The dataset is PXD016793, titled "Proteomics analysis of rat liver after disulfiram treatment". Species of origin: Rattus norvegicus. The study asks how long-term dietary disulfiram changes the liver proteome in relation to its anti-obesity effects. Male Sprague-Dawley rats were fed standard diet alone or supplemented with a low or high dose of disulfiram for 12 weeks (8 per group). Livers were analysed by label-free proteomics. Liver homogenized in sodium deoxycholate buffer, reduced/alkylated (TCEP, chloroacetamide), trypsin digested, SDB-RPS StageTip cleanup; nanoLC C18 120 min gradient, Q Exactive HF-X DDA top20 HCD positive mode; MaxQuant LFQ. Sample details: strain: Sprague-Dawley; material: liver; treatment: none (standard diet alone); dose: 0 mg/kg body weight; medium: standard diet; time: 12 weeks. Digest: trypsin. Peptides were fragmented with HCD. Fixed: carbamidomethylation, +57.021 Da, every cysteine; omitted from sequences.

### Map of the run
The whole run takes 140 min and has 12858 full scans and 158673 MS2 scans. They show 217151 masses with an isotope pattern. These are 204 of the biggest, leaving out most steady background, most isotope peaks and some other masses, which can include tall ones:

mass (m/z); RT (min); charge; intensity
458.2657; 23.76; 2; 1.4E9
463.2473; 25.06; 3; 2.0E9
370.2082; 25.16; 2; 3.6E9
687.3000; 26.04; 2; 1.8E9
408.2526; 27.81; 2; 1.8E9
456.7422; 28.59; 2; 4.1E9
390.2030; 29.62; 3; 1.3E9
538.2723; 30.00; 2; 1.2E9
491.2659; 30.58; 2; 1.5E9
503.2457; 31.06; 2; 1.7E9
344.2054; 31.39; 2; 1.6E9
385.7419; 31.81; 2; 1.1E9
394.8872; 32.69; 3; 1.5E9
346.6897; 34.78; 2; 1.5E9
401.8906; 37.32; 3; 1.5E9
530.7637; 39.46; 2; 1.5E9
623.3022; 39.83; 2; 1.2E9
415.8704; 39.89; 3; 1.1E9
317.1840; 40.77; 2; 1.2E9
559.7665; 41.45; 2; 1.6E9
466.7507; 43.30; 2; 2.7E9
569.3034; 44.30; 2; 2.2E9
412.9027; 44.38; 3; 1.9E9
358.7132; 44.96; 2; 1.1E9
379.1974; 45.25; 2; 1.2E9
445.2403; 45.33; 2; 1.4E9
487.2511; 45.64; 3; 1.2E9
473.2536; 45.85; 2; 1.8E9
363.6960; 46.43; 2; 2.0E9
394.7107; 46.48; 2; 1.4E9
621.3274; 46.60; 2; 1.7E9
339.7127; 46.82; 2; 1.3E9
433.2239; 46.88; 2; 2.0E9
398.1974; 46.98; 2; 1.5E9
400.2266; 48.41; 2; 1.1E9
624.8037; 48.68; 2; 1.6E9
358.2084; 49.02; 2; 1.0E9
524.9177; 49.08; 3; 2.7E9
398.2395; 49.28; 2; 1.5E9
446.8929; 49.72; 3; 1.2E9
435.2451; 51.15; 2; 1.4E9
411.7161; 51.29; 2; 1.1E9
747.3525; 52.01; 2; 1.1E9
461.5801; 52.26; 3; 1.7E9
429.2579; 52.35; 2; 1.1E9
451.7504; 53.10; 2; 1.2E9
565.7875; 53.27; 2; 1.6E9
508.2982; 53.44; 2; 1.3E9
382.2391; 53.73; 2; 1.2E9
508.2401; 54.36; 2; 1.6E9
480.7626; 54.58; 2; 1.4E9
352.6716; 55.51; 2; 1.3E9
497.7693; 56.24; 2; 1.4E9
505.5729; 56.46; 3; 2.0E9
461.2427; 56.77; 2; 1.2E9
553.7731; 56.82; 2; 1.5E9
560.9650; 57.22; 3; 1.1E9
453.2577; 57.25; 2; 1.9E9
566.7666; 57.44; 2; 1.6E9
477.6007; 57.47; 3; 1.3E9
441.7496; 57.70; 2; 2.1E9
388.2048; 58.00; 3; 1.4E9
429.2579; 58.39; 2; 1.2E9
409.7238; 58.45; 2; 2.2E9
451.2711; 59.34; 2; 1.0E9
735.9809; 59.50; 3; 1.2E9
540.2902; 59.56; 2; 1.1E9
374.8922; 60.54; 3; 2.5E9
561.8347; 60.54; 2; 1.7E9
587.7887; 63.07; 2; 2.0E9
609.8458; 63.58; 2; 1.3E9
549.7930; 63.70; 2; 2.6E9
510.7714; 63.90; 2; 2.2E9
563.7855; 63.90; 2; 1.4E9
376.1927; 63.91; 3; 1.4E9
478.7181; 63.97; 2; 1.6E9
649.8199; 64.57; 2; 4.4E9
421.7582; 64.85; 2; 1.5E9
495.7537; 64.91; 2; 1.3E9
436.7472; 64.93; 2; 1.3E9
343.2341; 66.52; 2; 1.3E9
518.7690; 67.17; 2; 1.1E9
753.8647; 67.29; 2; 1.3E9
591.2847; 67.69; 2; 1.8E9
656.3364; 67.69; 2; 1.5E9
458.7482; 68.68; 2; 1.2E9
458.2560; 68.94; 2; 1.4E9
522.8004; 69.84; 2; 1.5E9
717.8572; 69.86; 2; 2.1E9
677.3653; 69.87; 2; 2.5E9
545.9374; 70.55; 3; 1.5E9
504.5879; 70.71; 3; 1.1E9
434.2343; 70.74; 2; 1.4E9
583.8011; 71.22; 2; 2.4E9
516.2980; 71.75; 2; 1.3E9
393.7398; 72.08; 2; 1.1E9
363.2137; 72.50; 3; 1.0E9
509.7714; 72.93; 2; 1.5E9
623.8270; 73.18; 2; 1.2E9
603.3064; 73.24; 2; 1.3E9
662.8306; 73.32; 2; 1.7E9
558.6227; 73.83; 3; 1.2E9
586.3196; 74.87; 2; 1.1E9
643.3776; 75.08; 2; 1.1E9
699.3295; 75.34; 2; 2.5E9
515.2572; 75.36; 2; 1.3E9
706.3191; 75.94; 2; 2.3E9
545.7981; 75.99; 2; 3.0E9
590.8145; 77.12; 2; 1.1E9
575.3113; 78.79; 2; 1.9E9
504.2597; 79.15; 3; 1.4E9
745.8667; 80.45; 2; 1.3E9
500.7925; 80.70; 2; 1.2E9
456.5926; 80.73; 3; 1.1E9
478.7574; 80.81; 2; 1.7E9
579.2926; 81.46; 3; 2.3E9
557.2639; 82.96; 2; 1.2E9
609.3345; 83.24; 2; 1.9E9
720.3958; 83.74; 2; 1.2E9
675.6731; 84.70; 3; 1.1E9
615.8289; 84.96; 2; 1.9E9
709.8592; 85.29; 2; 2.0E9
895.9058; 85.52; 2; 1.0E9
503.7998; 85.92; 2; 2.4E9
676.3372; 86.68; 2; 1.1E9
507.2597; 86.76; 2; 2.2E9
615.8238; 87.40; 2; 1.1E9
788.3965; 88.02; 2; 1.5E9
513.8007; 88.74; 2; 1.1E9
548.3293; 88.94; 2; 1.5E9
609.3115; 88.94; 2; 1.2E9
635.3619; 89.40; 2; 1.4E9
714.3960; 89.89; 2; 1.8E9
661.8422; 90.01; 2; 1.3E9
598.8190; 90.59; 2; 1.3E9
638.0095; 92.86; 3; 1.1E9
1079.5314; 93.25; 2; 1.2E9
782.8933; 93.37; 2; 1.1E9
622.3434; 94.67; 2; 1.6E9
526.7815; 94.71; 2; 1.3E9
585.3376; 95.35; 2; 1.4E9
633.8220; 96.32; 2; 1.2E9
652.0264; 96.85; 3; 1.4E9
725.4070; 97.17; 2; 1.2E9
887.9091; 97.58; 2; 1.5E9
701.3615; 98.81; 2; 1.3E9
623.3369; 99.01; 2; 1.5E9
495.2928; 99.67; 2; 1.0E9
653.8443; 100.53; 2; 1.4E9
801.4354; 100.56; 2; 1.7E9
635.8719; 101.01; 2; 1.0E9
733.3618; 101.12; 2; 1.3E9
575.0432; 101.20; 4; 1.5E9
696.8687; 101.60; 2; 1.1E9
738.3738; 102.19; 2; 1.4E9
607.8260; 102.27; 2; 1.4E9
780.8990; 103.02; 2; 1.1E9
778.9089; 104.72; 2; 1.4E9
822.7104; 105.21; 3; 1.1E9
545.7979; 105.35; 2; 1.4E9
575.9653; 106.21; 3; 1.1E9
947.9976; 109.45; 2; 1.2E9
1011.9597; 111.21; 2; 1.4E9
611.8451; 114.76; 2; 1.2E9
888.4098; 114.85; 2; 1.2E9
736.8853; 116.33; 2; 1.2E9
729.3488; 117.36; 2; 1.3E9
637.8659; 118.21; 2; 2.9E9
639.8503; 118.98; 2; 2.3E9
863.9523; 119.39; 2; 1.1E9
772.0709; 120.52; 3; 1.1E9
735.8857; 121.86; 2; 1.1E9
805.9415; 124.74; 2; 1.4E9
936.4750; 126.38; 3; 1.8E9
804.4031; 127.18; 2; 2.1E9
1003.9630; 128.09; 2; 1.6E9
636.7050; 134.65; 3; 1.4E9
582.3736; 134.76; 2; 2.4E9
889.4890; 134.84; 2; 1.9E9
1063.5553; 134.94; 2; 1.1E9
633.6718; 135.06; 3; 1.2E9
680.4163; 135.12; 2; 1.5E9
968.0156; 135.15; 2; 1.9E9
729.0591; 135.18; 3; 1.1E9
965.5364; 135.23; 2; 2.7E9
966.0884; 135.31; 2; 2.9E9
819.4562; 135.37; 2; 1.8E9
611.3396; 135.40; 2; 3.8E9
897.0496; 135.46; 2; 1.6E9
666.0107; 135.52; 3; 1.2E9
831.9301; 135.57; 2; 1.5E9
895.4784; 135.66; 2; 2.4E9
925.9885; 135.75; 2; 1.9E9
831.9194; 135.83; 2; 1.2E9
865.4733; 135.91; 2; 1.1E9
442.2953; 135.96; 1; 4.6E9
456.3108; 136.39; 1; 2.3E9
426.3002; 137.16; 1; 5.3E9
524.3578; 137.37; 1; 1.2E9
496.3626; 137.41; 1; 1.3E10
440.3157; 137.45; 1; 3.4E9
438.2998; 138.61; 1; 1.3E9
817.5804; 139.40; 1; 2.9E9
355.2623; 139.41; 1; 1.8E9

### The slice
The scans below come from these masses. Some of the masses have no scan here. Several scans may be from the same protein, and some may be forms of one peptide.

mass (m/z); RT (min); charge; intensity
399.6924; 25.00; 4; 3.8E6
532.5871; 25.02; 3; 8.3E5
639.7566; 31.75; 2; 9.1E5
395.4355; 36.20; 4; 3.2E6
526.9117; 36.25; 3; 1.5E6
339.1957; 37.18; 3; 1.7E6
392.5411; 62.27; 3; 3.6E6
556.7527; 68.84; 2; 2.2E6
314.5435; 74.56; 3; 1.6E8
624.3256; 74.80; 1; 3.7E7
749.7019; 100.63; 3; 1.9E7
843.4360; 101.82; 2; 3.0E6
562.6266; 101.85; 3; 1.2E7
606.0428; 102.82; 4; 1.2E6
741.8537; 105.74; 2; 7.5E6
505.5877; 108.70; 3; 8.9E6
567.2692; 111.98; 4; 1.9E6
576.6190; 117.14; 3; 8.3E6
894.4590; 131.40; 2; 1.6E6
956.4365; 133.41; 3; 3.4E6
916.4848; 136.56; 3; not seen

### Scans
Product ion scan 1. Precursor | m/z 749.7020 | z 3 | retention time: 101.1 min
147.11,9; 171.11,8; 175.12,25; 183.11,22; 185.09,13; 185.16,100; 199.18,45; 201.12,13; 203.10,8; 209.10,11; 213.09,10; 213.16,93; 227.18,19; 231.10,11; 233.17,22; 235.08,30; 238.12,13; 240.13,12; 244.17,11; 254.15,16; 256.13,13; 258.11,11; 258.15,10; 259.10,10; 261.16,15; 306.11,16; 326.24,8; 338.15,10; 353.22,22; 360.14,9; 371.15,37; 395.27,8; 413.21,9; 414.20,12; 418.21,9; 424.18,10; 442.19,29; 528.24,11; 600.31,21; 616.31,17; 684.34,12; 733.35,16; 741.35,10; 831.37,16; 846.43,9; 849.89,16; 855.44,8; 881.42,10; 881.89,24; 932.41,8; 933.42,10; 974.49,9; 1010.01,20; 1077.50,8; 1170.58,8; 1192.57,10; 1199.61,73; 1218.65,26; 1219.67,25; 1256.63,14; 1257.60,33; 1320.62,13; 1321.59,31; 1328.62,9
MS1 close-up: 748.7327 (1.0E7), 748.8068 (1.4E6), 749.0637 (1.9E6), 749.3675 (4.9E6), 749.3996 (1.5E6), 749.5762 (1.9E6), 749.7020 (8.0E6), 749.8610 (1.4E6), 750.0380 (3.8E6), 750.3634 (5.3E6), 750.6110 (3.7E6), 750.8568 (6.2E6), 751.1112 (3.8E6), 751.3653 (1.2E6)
Rank 1: none found

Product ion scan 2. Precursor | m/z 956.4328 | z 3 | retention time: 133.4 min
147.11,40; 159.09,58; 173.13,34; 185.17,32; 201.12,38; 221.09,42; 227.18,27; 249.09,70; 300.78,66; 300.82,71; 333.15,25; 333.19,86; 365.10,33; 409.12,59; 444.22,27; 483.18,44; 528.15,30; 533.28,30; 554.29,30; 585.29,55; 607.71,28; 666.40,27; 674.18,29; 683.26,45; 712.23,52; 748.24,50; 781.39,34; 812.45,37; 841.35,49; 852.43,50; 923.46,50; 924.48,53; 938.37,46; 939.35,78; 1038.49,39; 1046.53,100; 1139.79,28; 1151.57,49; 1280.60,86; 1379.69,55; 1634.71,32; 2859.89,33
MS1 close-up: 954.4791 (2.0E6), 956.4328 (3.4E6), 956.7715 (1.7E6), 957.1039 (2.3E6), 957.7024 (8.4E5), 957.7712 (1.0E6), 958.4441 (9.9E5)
Rank 1: M[+15.9949]TCM[+15.9949]GYPGTTLDKVELDAATFAEWK (99%)
Source protein: Alpha-N-acetylgalactosaminidase (Naga, Q66H12)
Peak labels: 147.11 is y1; 159.09 is imm W; 221.09 is a2; 249.09 is b2; 333.19 is y2; 365.10 is internal CM[+15.9949]G; 409.12 is b3; 444.22 is y3-18; 533.28 is y4; 585.29 is internal PGTTLD; 781.39 is y6; 852.43 is y7; 923.46 is y8; 1038.49 is y9; 1046.53 is y19^2; 1151.57 is y10; 1280.60 is y11; 1379.69 is y12

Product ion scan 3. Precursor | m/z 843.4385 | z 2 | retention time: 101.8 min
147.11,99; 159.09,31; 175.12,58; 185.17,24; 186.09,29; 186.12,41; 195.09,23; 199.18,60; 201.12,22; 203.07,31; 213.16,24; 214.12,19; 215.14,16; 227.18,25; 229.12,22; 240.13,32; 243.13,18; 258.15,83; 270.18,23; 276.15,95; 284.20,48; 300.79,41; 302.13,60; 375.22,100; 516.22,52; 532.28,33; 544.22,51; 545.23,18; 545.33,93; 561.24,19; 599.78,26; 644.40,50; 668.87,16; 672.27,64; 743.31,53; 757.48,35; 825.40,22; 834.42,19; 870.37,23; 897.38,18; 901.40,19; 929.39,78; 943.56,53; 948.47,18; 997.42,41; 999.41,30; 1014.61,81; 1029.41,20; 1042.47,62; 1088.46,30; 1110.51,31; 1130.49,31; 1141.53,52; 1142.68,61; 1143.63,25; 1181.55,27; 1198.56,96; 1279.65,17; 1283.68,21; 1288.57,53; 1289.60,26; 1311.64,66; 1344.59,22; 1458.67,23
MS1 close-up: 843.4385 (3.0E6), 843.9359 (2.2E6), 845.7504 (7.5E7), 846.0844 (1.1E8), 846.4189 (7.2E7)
Rank 1: YGEGHQAWIVGIVEK (99%)
Source protein: Selenide, water dikinase 2 (rCG_40148, A0A8I6AUE8)
Peak labels: 147.11 is y1; 159.09 is imm W; 185.17 is internal IV-28; 195.09 is internal GH; 201.12 is internal VE-28; 213.16 is internal IV; 229.12 is internal VE; 258.15 is y2-18; 270.18 is internal IVG; 276.15 is y2; 375.22 is y3; 516.22 is a5; 544.22 is b5; 545.33 is y5; 599.78 is b11^2; 644.40 is y6; 668.87 is y12^2; 672.27 is b6; 743.31 is b7; 757.48 is y7; 834.42 is precursor-18^2; 901.40 is a8; 929.39 is b8; 943.56 is y8; 1042.47 is b9; 1141.53 is b10; 1181.55 is b11-17; 1198.56 is b11; 1311.64 is b12

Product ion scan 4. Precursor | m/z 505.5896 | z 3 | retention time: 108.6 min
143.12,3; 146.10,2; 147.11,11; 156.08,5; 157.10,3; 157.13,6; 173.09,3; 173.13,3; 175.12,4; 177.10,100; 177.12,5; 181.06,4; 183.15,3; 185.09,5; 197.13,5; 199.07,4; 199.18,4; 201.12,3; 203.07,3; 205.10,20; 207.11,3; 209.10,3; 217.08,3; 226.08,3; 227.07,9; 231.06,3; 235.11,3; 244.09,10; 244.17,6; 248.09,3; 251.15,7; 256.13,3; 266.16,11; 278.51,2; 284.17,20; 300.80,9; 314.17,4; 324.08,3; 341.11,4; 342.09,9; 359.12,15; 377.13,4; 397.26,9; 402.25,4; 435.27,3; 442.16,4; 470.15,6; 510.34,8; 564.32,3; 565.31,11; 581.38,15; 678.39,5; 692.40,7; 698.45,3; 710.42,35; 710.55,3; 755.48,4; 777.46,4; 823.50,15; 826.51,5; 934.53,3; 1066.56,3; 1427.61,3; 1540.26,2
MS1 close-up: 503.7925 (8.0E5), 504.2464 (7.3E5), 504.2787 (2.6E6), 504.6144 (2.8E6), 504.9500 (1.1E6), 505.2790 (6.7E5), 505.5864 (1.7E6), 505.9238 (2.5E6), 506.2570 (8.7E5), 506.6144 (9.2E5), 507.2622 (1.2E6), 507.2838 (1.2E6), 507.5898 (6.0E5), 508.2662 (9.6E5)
Rank 1: GFEDDQIEALLHK (99%)
Source protein: Presequence protease, mitochondrial (Pitrm1, A0A0G2K6D5)
Peak labels: 147.11 is y1; 177.10 is a2; 203.07 is internal DD-28; 205.10 is b2; 231.06 is internal DD; 244.09 is internal DQ; 251.15 is internal LH; 266.16 is y2-18; 284.17 is y2; 314.17 is internal IEA; 359.12 is internal DDQ; 397.26 is y3; 510.34 is y4; 581.38 is y5; 692.40 is y6-18; 710.42 is y6; 823.50 is y7; 934.53 is y8-17

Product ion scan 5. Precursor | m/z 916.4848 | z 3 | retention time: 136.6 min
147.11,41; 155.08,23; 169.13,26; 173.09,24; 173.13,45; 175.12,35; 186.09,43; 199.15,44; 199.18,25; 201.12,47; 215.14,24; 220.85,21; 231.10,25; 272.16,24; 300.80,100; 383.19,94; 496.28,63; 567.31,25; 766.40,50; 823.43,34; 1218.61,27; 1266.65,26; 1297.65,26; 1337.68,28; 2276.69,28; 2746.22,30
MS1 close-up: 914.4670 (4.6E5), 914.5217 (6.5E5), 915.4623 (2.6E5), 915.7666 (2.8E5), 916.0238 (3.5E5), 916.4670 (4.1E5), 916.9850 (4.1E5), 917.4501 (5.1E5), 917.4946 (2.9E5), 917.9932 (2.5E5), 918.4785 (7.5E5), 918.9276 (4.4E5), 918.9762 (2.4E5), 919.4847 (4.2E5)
Rank 1: no peptide assigned

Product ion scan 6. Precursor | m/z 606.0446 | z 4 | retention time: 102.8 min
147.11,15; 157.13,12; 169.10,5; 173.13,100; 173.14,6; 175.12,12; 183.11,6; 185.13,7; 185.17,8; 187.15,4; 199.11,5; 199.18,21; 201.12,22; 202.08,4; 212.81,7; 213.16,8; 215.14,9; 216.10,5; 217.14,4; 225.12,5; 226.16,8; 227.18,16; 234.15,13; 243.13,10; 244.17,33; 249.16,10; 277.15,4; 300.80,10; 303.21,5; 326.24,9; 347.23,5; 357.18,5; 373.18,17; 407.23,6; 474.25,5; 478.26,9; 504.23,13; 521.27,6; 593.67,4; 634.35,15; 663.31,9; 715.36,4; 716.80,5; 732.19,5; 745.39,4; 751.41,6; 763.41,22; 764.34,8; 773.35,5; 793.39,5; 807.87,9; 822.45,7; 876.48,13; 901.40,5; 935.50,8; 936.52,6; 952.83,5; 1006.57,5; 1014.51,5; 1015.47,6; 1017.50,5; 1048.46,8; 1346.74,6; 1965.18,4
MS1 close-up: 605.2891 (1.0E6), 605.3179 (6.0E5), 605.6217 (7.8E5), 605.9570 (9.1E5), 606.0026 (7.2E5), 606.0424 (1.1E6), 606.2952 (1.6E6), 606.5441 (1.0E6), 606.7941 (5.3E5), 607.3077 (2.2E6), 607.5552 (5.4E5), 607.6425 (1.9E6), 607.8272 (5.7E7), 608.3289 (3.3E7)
Rank 1: RTDMPYHFHCSLLELNYPK (99%)
Source protein: Alpha-N-acetylgalactosaminidase (Naga, Q66H12)
Peak labels: 147.11 is y1; 226.16 is y2-18; 244.17 is y2; 357.18 is internal ELN; 373.18 is b3; 407.23 is y3; 504.23 is b4; 521.27 is y4; 634.35 is y5; 716.80 is b11^2; 745.39 is y6-18; 763.41 is y6; 764.34 is b6; 773.35 is b12^2; 876.48 is y7; 901.40 is b7; 1048.46 is b8

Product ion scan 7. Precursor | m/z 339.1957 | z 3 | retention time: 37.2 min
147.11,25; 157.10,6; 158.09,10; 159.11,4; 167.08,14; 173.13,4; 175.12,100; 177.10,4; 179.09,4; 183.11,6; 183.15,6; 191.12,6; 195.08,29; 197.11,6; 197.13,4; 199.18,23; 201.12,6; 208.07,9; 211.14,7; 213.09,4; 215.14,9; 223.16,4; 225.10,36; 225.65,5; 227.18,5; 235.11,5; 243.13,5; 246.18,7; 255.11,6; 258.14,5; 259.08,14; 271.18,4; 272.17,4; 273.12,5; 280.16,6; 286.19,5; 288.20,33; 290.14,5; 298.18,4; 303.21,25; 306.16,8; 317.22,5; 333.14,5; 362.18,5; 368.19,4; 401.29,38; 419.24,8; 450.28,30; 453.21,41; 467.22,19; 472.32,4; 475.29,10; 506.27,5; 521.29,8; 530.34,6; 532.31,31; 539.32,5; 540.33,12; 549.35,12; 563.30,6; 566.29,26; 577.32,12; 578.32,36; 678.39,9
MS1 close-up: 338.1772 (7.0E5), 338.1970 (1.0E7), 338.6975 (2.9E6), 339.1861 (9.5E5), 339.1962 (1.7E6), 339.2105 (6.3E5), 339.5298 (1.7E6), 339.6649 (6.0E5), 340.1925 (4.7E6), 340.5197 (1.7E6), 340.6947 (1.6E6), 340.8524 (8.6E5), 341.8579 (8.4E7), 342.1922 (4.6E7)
Rank 1: SHIEVFKR (99%)
Source protein: Alpha-N-acetylgalactosaminidase (Naga, Q66H12)
Peak labels: 158.09 is y1-17; 175.12 is y1; 197.11 is a2; 225.10 is b2; 225.65 is y3^2; 286.19 is y2-17; 303.21 is y2; 450.28 is y3; 467.22 is b4; 549.35 is y4; 566.29 is b5; 678.39 is y5

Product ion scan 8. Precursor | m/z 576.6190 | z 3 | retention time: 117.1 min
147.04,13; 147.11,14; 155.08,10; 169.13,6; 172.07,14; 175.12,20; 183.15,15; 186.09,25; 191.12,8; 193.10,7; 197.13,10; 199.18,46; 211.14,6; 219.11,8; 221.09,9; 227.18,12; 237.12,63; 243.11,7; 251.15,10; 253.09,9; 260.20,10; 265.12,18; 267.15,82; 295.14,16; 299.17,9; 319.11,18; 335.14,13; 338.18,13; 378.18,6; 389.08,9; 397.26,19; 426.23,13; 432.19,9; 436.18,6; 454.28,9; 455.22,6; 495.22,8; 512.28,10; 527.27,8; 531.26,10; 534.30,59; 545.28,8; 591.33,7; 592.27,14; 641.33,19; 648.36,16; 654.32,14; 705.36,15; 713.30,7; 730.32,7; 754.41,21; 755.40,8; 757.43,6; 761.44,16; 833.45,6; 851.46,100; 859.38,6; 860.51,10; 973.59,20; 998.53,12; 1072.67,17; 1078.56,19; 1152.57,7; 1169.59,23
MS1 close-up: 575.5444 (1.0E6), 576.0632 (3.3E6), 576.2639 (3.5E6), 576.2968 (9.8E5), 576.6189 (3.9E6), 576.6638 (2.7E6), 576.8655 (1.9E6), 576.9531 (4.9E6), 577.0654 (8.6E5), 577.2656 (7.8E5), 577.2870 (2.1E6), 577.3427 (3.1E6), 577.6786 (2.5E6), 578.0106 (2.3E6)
Rank 1: FFTYGNFPLEDHLK (99%)
Source protein: Presequence protease, mitochondrial (Pitrm1, A0A0G2K6D5)
Peak labels: 147.11 is y1; 260.20 is y2; 267.15 is a2; 295.14 is b2; 335.14 is internal YGN; 378.18 is b3-18; 397.26 is y3; 426.23 is y7^2; 436.18 is internal TYGN; 455.22 is internal PLED; 495.22 is internal LEDH; 512.28 is y4; 592.27 is internal PLEDH; 641.33 is y5; 705.36 is internal PLEDHL; 713.30 is b6-17; 730.32 is b6; 754.41 is y6; 833.45 is y7-18; 851.46 is y7; 859.38 is b7-18; 998.53 is y8; 1152.57 is y10-17; 1169.59 is y10
Probable co-eluting peptide: LLGNM[+15.9949]IVIVLGHHLGK (3+, m/z 577.34): 227.18 is b2; 454.28 is y4; 545.28 is b5; 591.33 is y5; 648.36 is y6; 757.43 is b7; 761.44 is y7; 860.51 is y8; 973.59 is y9; 1072.67 is y10

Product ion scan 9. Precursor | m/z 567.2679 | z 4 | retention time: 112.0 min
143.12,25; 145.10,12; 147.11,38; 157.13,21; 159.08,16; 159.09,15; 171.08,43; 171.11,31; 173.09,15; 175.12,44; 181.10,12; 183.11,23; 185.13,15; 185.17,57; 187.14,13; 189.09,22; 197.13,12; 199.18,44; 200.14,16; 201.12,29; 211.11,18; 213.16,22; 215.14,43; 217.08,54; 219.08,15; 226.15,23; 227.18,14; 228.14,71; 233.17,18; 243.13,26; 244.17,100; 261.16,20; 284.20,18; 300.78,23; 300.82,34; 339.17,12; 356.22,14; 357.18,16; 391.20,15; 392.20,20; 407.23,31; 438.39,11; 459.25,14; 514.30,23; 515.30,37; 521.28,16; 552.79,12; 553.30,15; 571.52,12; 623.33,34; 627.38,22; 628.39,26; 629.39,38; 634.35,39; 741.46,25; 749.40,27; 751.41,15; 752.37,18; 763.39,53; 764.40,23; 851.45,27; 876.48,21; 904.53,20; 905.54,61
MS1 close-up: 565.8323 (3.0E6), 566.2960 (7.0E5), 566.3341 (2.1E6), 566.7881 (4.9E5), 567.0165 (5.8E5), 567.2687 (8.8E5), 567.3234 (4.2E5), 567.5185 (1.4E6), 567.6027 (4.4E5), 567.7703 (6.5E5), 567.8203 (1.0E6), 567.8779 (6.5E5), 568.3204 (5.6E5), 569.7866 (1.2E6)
Rank 1: TDMPYHFHCSLLELNYPK with an M+1 precursor (90%)
Source protein: Alpha-N-acetylgalactosaminidase (Naga, Q66H12)
Peak labels: 147.11 is y1; 189.09 is a2; 217.08 is b2; 226.15 is y2-18; 244.17 is y2; 339.17 is internal ELN-18; 356.22 is internal LLE; 357.18 is internal ELN; 391.20 is internal LNY; 407.23 is y3; 521.28 is y4; 634.35 is y5; 752.37 is y12-17^2; 763.39 is y6; 876.48 is y7

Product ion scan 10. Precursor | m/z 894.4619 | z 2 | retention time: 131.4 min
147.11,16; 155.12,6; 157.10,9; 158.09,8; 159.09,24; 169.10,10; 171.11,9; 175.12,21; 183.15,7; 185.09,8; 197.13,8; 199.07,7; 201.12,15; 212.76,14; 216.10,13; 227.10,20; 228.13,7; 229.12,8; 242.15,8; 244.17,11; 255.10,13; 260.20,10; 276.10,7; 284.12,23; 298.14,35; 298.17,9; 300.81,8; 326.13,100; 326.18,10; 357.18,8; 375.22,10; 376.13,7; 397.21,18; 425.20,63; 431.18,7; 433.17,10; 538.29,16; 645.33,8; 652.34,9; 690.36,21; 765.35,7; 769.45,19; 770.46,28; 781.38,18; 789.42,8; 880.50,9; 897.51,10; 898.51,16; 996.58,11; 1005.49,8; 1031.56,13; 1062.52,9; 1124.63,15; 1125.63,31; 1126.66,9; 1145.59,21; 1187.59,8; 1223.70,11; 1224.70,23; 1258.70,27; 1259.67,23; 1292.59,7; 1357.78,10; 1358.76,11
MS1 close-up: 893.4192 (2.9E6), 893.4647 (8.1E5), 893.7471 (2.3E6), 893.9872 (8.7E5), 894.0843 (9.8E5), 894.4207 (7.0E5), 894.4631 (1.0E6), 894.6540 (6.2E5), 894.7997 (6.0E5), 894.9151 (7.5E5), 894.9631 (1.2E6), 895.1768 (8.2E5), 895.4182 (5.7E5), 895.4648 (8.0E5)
Rank 1: unknown

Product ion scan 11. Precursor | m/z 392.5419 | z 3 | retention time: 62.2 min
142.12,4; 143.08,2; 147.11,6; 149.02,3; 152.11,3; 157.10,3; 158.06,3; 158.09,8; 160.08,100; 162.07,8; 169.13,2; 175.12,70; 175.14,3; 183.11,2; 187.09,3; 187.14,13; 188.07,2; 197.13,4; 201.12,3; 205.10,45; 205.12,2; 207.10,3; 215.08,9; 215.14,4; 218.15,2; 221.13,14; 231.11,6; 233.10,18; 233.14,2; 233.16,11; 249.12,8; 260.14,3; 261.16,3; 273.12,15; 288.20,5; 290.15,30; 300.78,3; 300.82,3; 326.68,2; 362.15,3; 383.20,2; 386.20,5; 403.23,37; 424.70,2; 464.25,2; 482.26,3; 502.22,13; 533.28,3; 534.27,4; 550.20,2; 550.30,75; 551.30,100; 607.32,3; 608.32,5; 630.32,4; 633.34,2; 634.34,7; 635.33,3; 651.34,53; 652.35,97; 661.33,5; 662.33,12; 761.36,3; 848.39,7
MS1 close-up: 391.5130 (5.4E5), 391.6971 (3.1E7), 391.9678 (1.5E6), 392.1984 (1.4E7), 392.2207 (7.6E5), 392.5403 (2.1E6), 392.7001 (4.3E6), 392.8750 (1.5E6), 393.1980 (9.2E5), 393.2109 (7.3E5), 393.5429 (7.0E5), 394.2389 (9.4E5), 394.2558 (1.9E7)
Rank 1: LTLSMKPDDR (99%)
Source protein: Presequence protease, mitochondrial (Pitrm1, A0A0G2K6D5)
Peak labels: 158.09 is y1-17; 175.12 is y1; 187.14 is a2; 197.13 is b2-18; 215.14 is b2; 273.12 is y2-17; 290.15 is y2; 424.70 is y7^2; 502.22 is y4; 630.32 is y5; 761.36 is y6; 848.39 is y7

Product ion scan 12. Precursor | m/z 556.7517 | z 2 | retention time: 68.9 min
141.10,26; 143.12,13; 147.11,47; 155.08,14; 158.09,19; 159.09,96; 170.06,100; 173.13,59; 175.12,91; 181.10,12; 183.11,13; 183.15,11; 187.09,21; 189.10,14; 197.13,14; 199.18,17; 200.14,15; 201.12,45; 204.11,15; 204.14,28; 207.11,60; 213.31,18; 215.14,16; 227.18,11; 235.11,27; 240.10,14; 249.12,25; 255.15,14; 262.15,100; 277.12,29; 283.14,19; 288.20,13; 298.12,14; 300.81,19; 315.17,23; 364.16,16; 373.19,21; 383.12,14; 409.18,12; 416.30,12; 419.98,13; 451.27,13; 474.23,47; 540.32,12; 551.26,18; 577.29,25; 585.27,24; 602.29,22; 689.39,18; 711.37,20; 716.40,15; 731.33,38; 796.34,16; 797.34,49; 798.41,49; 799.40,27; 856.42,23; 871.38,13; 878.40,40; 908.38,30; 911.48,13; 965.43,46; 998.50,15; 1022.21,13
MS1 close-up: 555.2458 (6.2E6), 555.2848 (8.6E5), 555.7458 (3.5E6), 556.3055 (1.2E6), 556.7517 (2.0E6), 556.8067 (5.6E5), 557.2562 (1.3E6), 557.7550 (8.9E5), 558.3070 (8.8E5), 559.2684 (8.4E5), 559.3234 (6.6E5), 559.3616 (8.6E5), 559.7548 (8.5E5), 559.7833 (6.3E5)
Rank 1: FSFEQPDSR (99%)
Source protein: Caspase-1 (Casp1, P43527)
Peak labels: 158.09 is y1-17; 175.12 is y1; 207.11 is a2; 235.11 is b2; 262.15 is y2; 364.16 is b3-18; 474.23 is y4; 585.27 is y5-17; 602.29 is y5; 731.33 is y6; 878.40 is y7; 965.43 is y8

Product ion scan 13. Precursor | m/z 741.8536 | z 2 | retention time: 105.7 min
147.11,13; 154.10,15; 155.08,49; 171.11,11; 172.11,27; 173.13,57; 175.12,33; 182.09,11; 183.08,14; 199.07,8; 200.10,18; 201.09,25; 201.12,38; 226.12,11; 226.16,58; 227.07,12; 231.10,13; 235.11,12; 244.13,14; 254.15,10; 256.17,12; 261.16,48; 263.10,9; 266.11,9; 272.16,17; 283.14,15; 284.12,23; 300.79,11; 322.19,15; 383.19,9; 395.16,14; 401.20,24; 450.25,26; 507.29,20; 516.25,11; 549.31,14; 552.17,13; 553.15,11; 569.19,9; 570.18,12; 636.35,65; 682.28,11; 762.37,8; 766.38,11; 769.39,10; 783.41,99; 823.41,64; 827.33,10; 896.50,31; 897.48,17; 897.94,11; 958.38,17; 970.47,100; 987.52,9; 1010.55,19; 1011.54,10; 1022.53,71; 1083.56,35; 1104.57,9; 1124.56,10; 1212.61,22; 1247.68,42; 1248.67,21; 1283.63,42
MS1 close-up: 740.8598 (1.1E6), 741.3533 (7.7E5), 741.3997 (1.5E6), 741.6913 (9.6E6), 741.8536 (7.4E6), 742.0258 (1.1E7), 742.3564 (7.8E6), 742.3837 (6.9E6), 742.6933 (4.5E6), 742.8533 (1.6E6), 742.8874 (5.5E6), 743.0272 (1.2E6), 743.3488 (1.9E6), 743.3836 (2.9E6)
Rank 1: EDNNNLFSVQFR (99%)
Source protein: Presequence protease, mitochondrial (Pitrm1, A0A0G2K6D5)
Peak labels: 175.12 is y1; 227.07 is b2-18; 322.19 is y2; 450.25 is y3; 549.31 is y4; 569.19 is b5-18; 570.18 is b5-17; 636.35 is y5; 682.28 is b6-18; 766.38 is y6-17; 783.41 is y6; 896.50 is y7; 1010.55 is y8
Probable co-eluting peptide: TVAEIFGNSNYLR (2+, m/z 742.39): 201.12 is b2; 272.16 is b3; 401.20 is b4; 823.41 is y7; 970.47 is y8; 1083.56 is y9; 1212.61 is y10; 1283.63 is y11

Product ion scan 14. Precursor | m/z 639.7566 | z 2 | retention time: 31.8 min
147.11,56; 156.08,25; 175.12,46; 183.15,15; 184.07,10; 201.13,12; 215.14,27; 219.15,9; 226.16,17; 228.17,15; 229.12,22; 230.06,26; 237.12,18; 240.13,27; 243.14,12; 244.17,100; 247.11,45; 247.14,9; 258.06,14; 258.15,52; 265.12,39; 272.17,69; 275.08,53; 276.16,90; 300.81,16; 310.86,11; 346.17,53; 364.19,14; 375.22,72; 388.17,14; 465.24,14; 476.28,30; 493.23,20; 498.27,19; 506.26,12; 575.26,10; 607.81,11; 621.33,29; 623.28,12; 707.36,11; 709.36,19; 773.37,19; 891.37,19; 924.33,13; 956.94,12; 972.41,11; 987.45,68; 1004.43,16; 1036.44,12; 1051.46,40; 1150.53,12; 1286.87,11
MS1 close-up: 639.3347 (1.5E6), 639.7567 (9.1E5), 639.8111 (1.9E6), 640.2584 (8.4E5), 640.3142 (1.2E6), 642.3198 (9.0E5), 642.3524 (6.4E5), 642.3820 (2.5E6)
Rank 1: CNINCEEDPK (90%)
Source protein: Alpha-N-acetylgalactosaminidase (Naga, Q66H12)
Peak labels: 147.11 is y1; 244.17 is y2; 258.06 is b2-17; 275.08 is b2; 388.17 is b3; 1004.43 is y8

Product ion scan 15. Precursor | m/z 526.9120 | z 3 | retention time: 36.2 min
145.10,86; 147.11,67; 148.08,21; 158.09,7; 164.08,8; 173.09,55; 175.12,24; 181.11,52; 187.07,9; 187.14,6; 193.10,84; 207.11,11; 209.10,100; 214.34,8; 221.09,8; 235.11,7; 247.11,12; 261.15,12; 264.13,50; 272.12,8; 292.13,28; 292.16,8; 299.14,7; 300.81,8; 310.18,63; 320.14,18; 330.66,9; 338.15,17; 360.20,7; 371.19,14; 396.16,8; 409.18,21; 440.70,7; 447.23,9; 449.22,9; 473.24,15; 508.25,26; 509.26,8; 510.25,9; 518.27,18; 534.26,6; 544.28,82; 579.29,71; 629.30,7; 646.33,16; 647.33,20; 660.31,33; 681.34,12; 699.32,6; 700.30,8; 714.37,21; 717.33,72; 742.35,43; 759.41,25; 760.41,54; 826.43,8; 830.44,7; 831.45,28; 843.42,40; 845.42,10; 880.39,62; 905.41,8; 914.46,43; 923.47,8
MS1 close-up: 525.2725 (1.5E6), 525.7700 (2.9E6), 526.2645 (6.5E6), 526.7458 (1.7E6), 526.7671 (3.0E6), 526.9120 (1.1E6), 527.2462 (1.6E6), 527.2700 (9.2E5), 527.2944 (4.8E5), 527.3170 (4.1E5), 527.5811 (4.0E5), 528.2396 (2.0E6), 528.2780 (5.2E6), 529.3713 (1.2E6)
Rank 1: [-17.0265]-QFHTTHYHPSNAR (90%)
Source protein: Presequence protease, mitochondrial (Pitrm1, A0A0G2K6D5)
Peak labels: 158.09 is y1-17; 175.12 is y1; 264.13 is y5-17^2; 360.20 is y3; 396.16 is b3; 447.23 is y4; 544.28 is y5; 681.34 is y6
Probable co-eluting peptide: HAEAVAYYK (2+, m/z 526.26): 147.11 is y1; 209.10 is b2; 310.18 is y2; 338.15 is b3; 409.18 is b4; 473.24 is y3; 508.25 is b5; 579.29 is b6; 742.35 is b7; 843.42 is y7; 905.41 is b8; 914.46 is y8

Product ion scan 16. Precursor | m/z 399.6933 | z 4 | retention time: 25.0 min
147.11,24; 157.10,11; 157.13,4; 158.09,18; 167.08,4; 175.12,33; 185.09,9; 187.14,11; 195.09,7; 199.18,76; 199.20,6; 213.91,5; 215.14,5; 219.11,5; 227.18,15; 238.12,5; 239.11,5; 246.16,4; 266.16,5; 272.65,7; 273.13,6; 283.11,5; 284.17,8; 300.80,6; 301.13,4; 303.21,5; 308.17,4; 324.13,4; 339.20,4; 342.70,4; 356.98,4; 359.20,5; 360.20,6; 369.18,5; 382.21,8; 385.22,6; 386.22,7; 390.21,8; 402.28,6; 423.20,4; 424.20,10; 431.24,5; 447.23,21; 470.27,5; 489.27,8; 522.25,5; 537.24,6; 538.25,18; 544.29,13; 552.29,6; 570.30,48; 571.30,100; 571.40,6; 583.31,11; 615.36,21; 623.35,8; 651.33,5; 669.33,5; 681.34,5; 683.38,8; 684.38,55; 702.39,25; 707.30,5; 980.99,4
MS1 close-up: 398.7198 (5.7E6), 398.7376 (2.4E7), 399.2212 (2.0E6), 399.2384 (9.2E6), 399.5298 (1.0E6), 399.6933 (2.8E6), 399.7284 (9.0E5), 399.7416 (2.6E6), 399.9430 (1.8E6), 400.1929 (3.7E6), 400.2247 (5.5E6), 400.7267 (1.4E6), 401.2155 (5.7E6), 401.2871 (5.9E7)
Compared with scan 15, this peptide measures about 17.03 Da heavier. Shared peaks include that scan's y1, y3, y4, y5 and y6.
Rank 1: QFHTTHYHPSNAR (90%)
Source protein: Presequence protease, mitochondrial (Pitrm1, A0A0G2K6D5)
Peak labels: 158.09 is y1-17; 175.12 is y1; 246.16 is y2; 272.65 is y5^2; 360.20 is y3; 447.23 is y4; 544.29 is y5; 681.34 is y6

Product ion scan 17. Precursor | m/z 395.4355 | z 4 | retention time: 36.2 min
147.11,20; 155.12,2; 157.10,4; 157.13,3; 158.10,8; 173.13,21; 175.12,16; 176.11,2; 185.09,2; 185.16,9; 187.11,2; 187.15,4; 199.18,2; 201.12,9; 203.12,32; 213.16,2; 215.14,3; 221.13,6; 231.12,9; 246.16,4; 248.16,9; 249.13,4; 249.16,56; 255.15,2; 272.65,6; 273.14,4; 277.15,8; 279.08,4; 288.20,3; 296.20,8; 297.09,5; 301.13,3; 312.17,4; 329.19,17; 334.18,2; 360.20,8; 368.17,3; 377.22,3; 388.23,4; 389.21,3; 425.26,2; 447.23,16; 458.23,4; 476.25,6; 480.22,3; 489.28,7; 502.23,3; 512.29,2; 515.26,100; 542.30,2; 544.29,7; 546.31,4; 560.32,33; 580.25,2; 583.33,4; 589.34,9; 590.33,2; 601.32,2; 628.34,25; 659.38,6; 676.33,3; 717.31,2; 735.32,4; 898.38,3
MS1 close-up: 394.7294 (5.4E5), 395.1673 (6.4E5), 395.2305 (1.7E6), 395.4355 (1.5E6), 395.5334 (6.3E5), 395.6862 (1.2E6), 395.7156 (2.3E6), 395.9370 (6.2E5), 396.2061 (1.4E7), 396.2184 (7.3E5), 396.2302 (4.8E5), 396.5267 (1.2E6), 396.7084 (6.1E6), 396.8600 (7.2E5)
The same neutral mass as scan 15, at another charge and at about the same time. Shared peaks include scan 15's y1, y3, y4 and y5.
Rank 1: [-17.0265]-QFHTTHYHPSNAR (90%)
Source protein: Presequence protease, mitochondrial (Pitrm1, A0A0G2K6D5)
Peak labels: 175.12 is y1; 231.12 is a2; 246.16 is y2; 272.65 is y5^2; 360.20 is y3; 447.23 is y4; 544.29 is y5; 580.25 is b5-18; 717.31 is b6-18; 735.32 is b6; 898.38 is b7

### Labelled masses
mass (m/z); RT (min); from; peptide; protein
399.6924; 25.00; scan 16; QFHTTHYHPSNAR; Pitrm1
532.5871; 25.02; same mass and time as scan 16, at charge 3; QFHTTHYHPSNAR; Pitrm1
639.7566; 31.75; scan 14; CNINCEEDPK; Naga
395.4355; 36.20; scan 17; [-17.0265]-QFHTTHYHPSNAR; Pitrm1
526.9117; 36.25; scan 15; [-17.0265]-QFHTTHYHPSNAR; Pitrm1
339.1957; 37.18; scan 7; SHIEVFKR; Naga
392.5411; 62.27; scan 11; LTLSMKPDDR; Pitrm1
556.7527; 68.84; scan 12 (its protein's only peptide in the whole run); FSFEQPDSR; Casp1 (rests on one peptide)
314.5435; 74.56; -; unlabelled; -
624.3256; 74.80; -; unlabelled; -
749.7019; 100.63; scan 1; unlabelled; -
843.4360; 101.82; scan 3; YGEGHQAWIVGIVEK; Selenide, water dikinase 2 (A0A8I6AUE8)
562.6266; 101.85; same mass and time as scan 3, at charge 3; YGEGHQAWIVGIVEK; Selenide, water dikinase 2 (A0A8I6AUE8)
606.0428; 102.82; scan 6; RTDMPYHFHCSLLELNYPK; Naga
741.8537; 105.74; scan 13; EDNNNLFSVQFR; Pitrm1
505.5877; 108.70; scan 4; GFEDDQIEALLHK; Pitrm1
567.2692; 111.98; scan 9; TDMPYHFHCSLLELNYPK with an M+1 precursor; Naga
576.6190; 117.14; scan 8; FFTYGNFPLEDHLK; Pitrm1
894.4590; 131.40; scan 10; unlabelled; -
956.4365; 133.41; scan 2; M[+15.9949]TCM[+15.9949]GYPGTTLDKVELDAATFAEWK; Naga
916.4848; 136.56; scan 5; unlabelled; -

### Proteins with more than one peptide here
- Scans 2, 6, 7, 9 and 14: 5 peptides of Alpha-N-acetylgalactosaminidase (Naga, Q66H12). These scans cover residues 38-47, 125-149, 322-329 and 344-362 of its 415 residues.
- Scans 4, 8, 11, 13, 15, 16 and 17: 5 peptides of Presequence protease, mitochondrial (Pitrm1, A0A0G2K6D5). These scans cover residues 81-92, 251-277, 418-430 and 499-508 of its 1035 residues.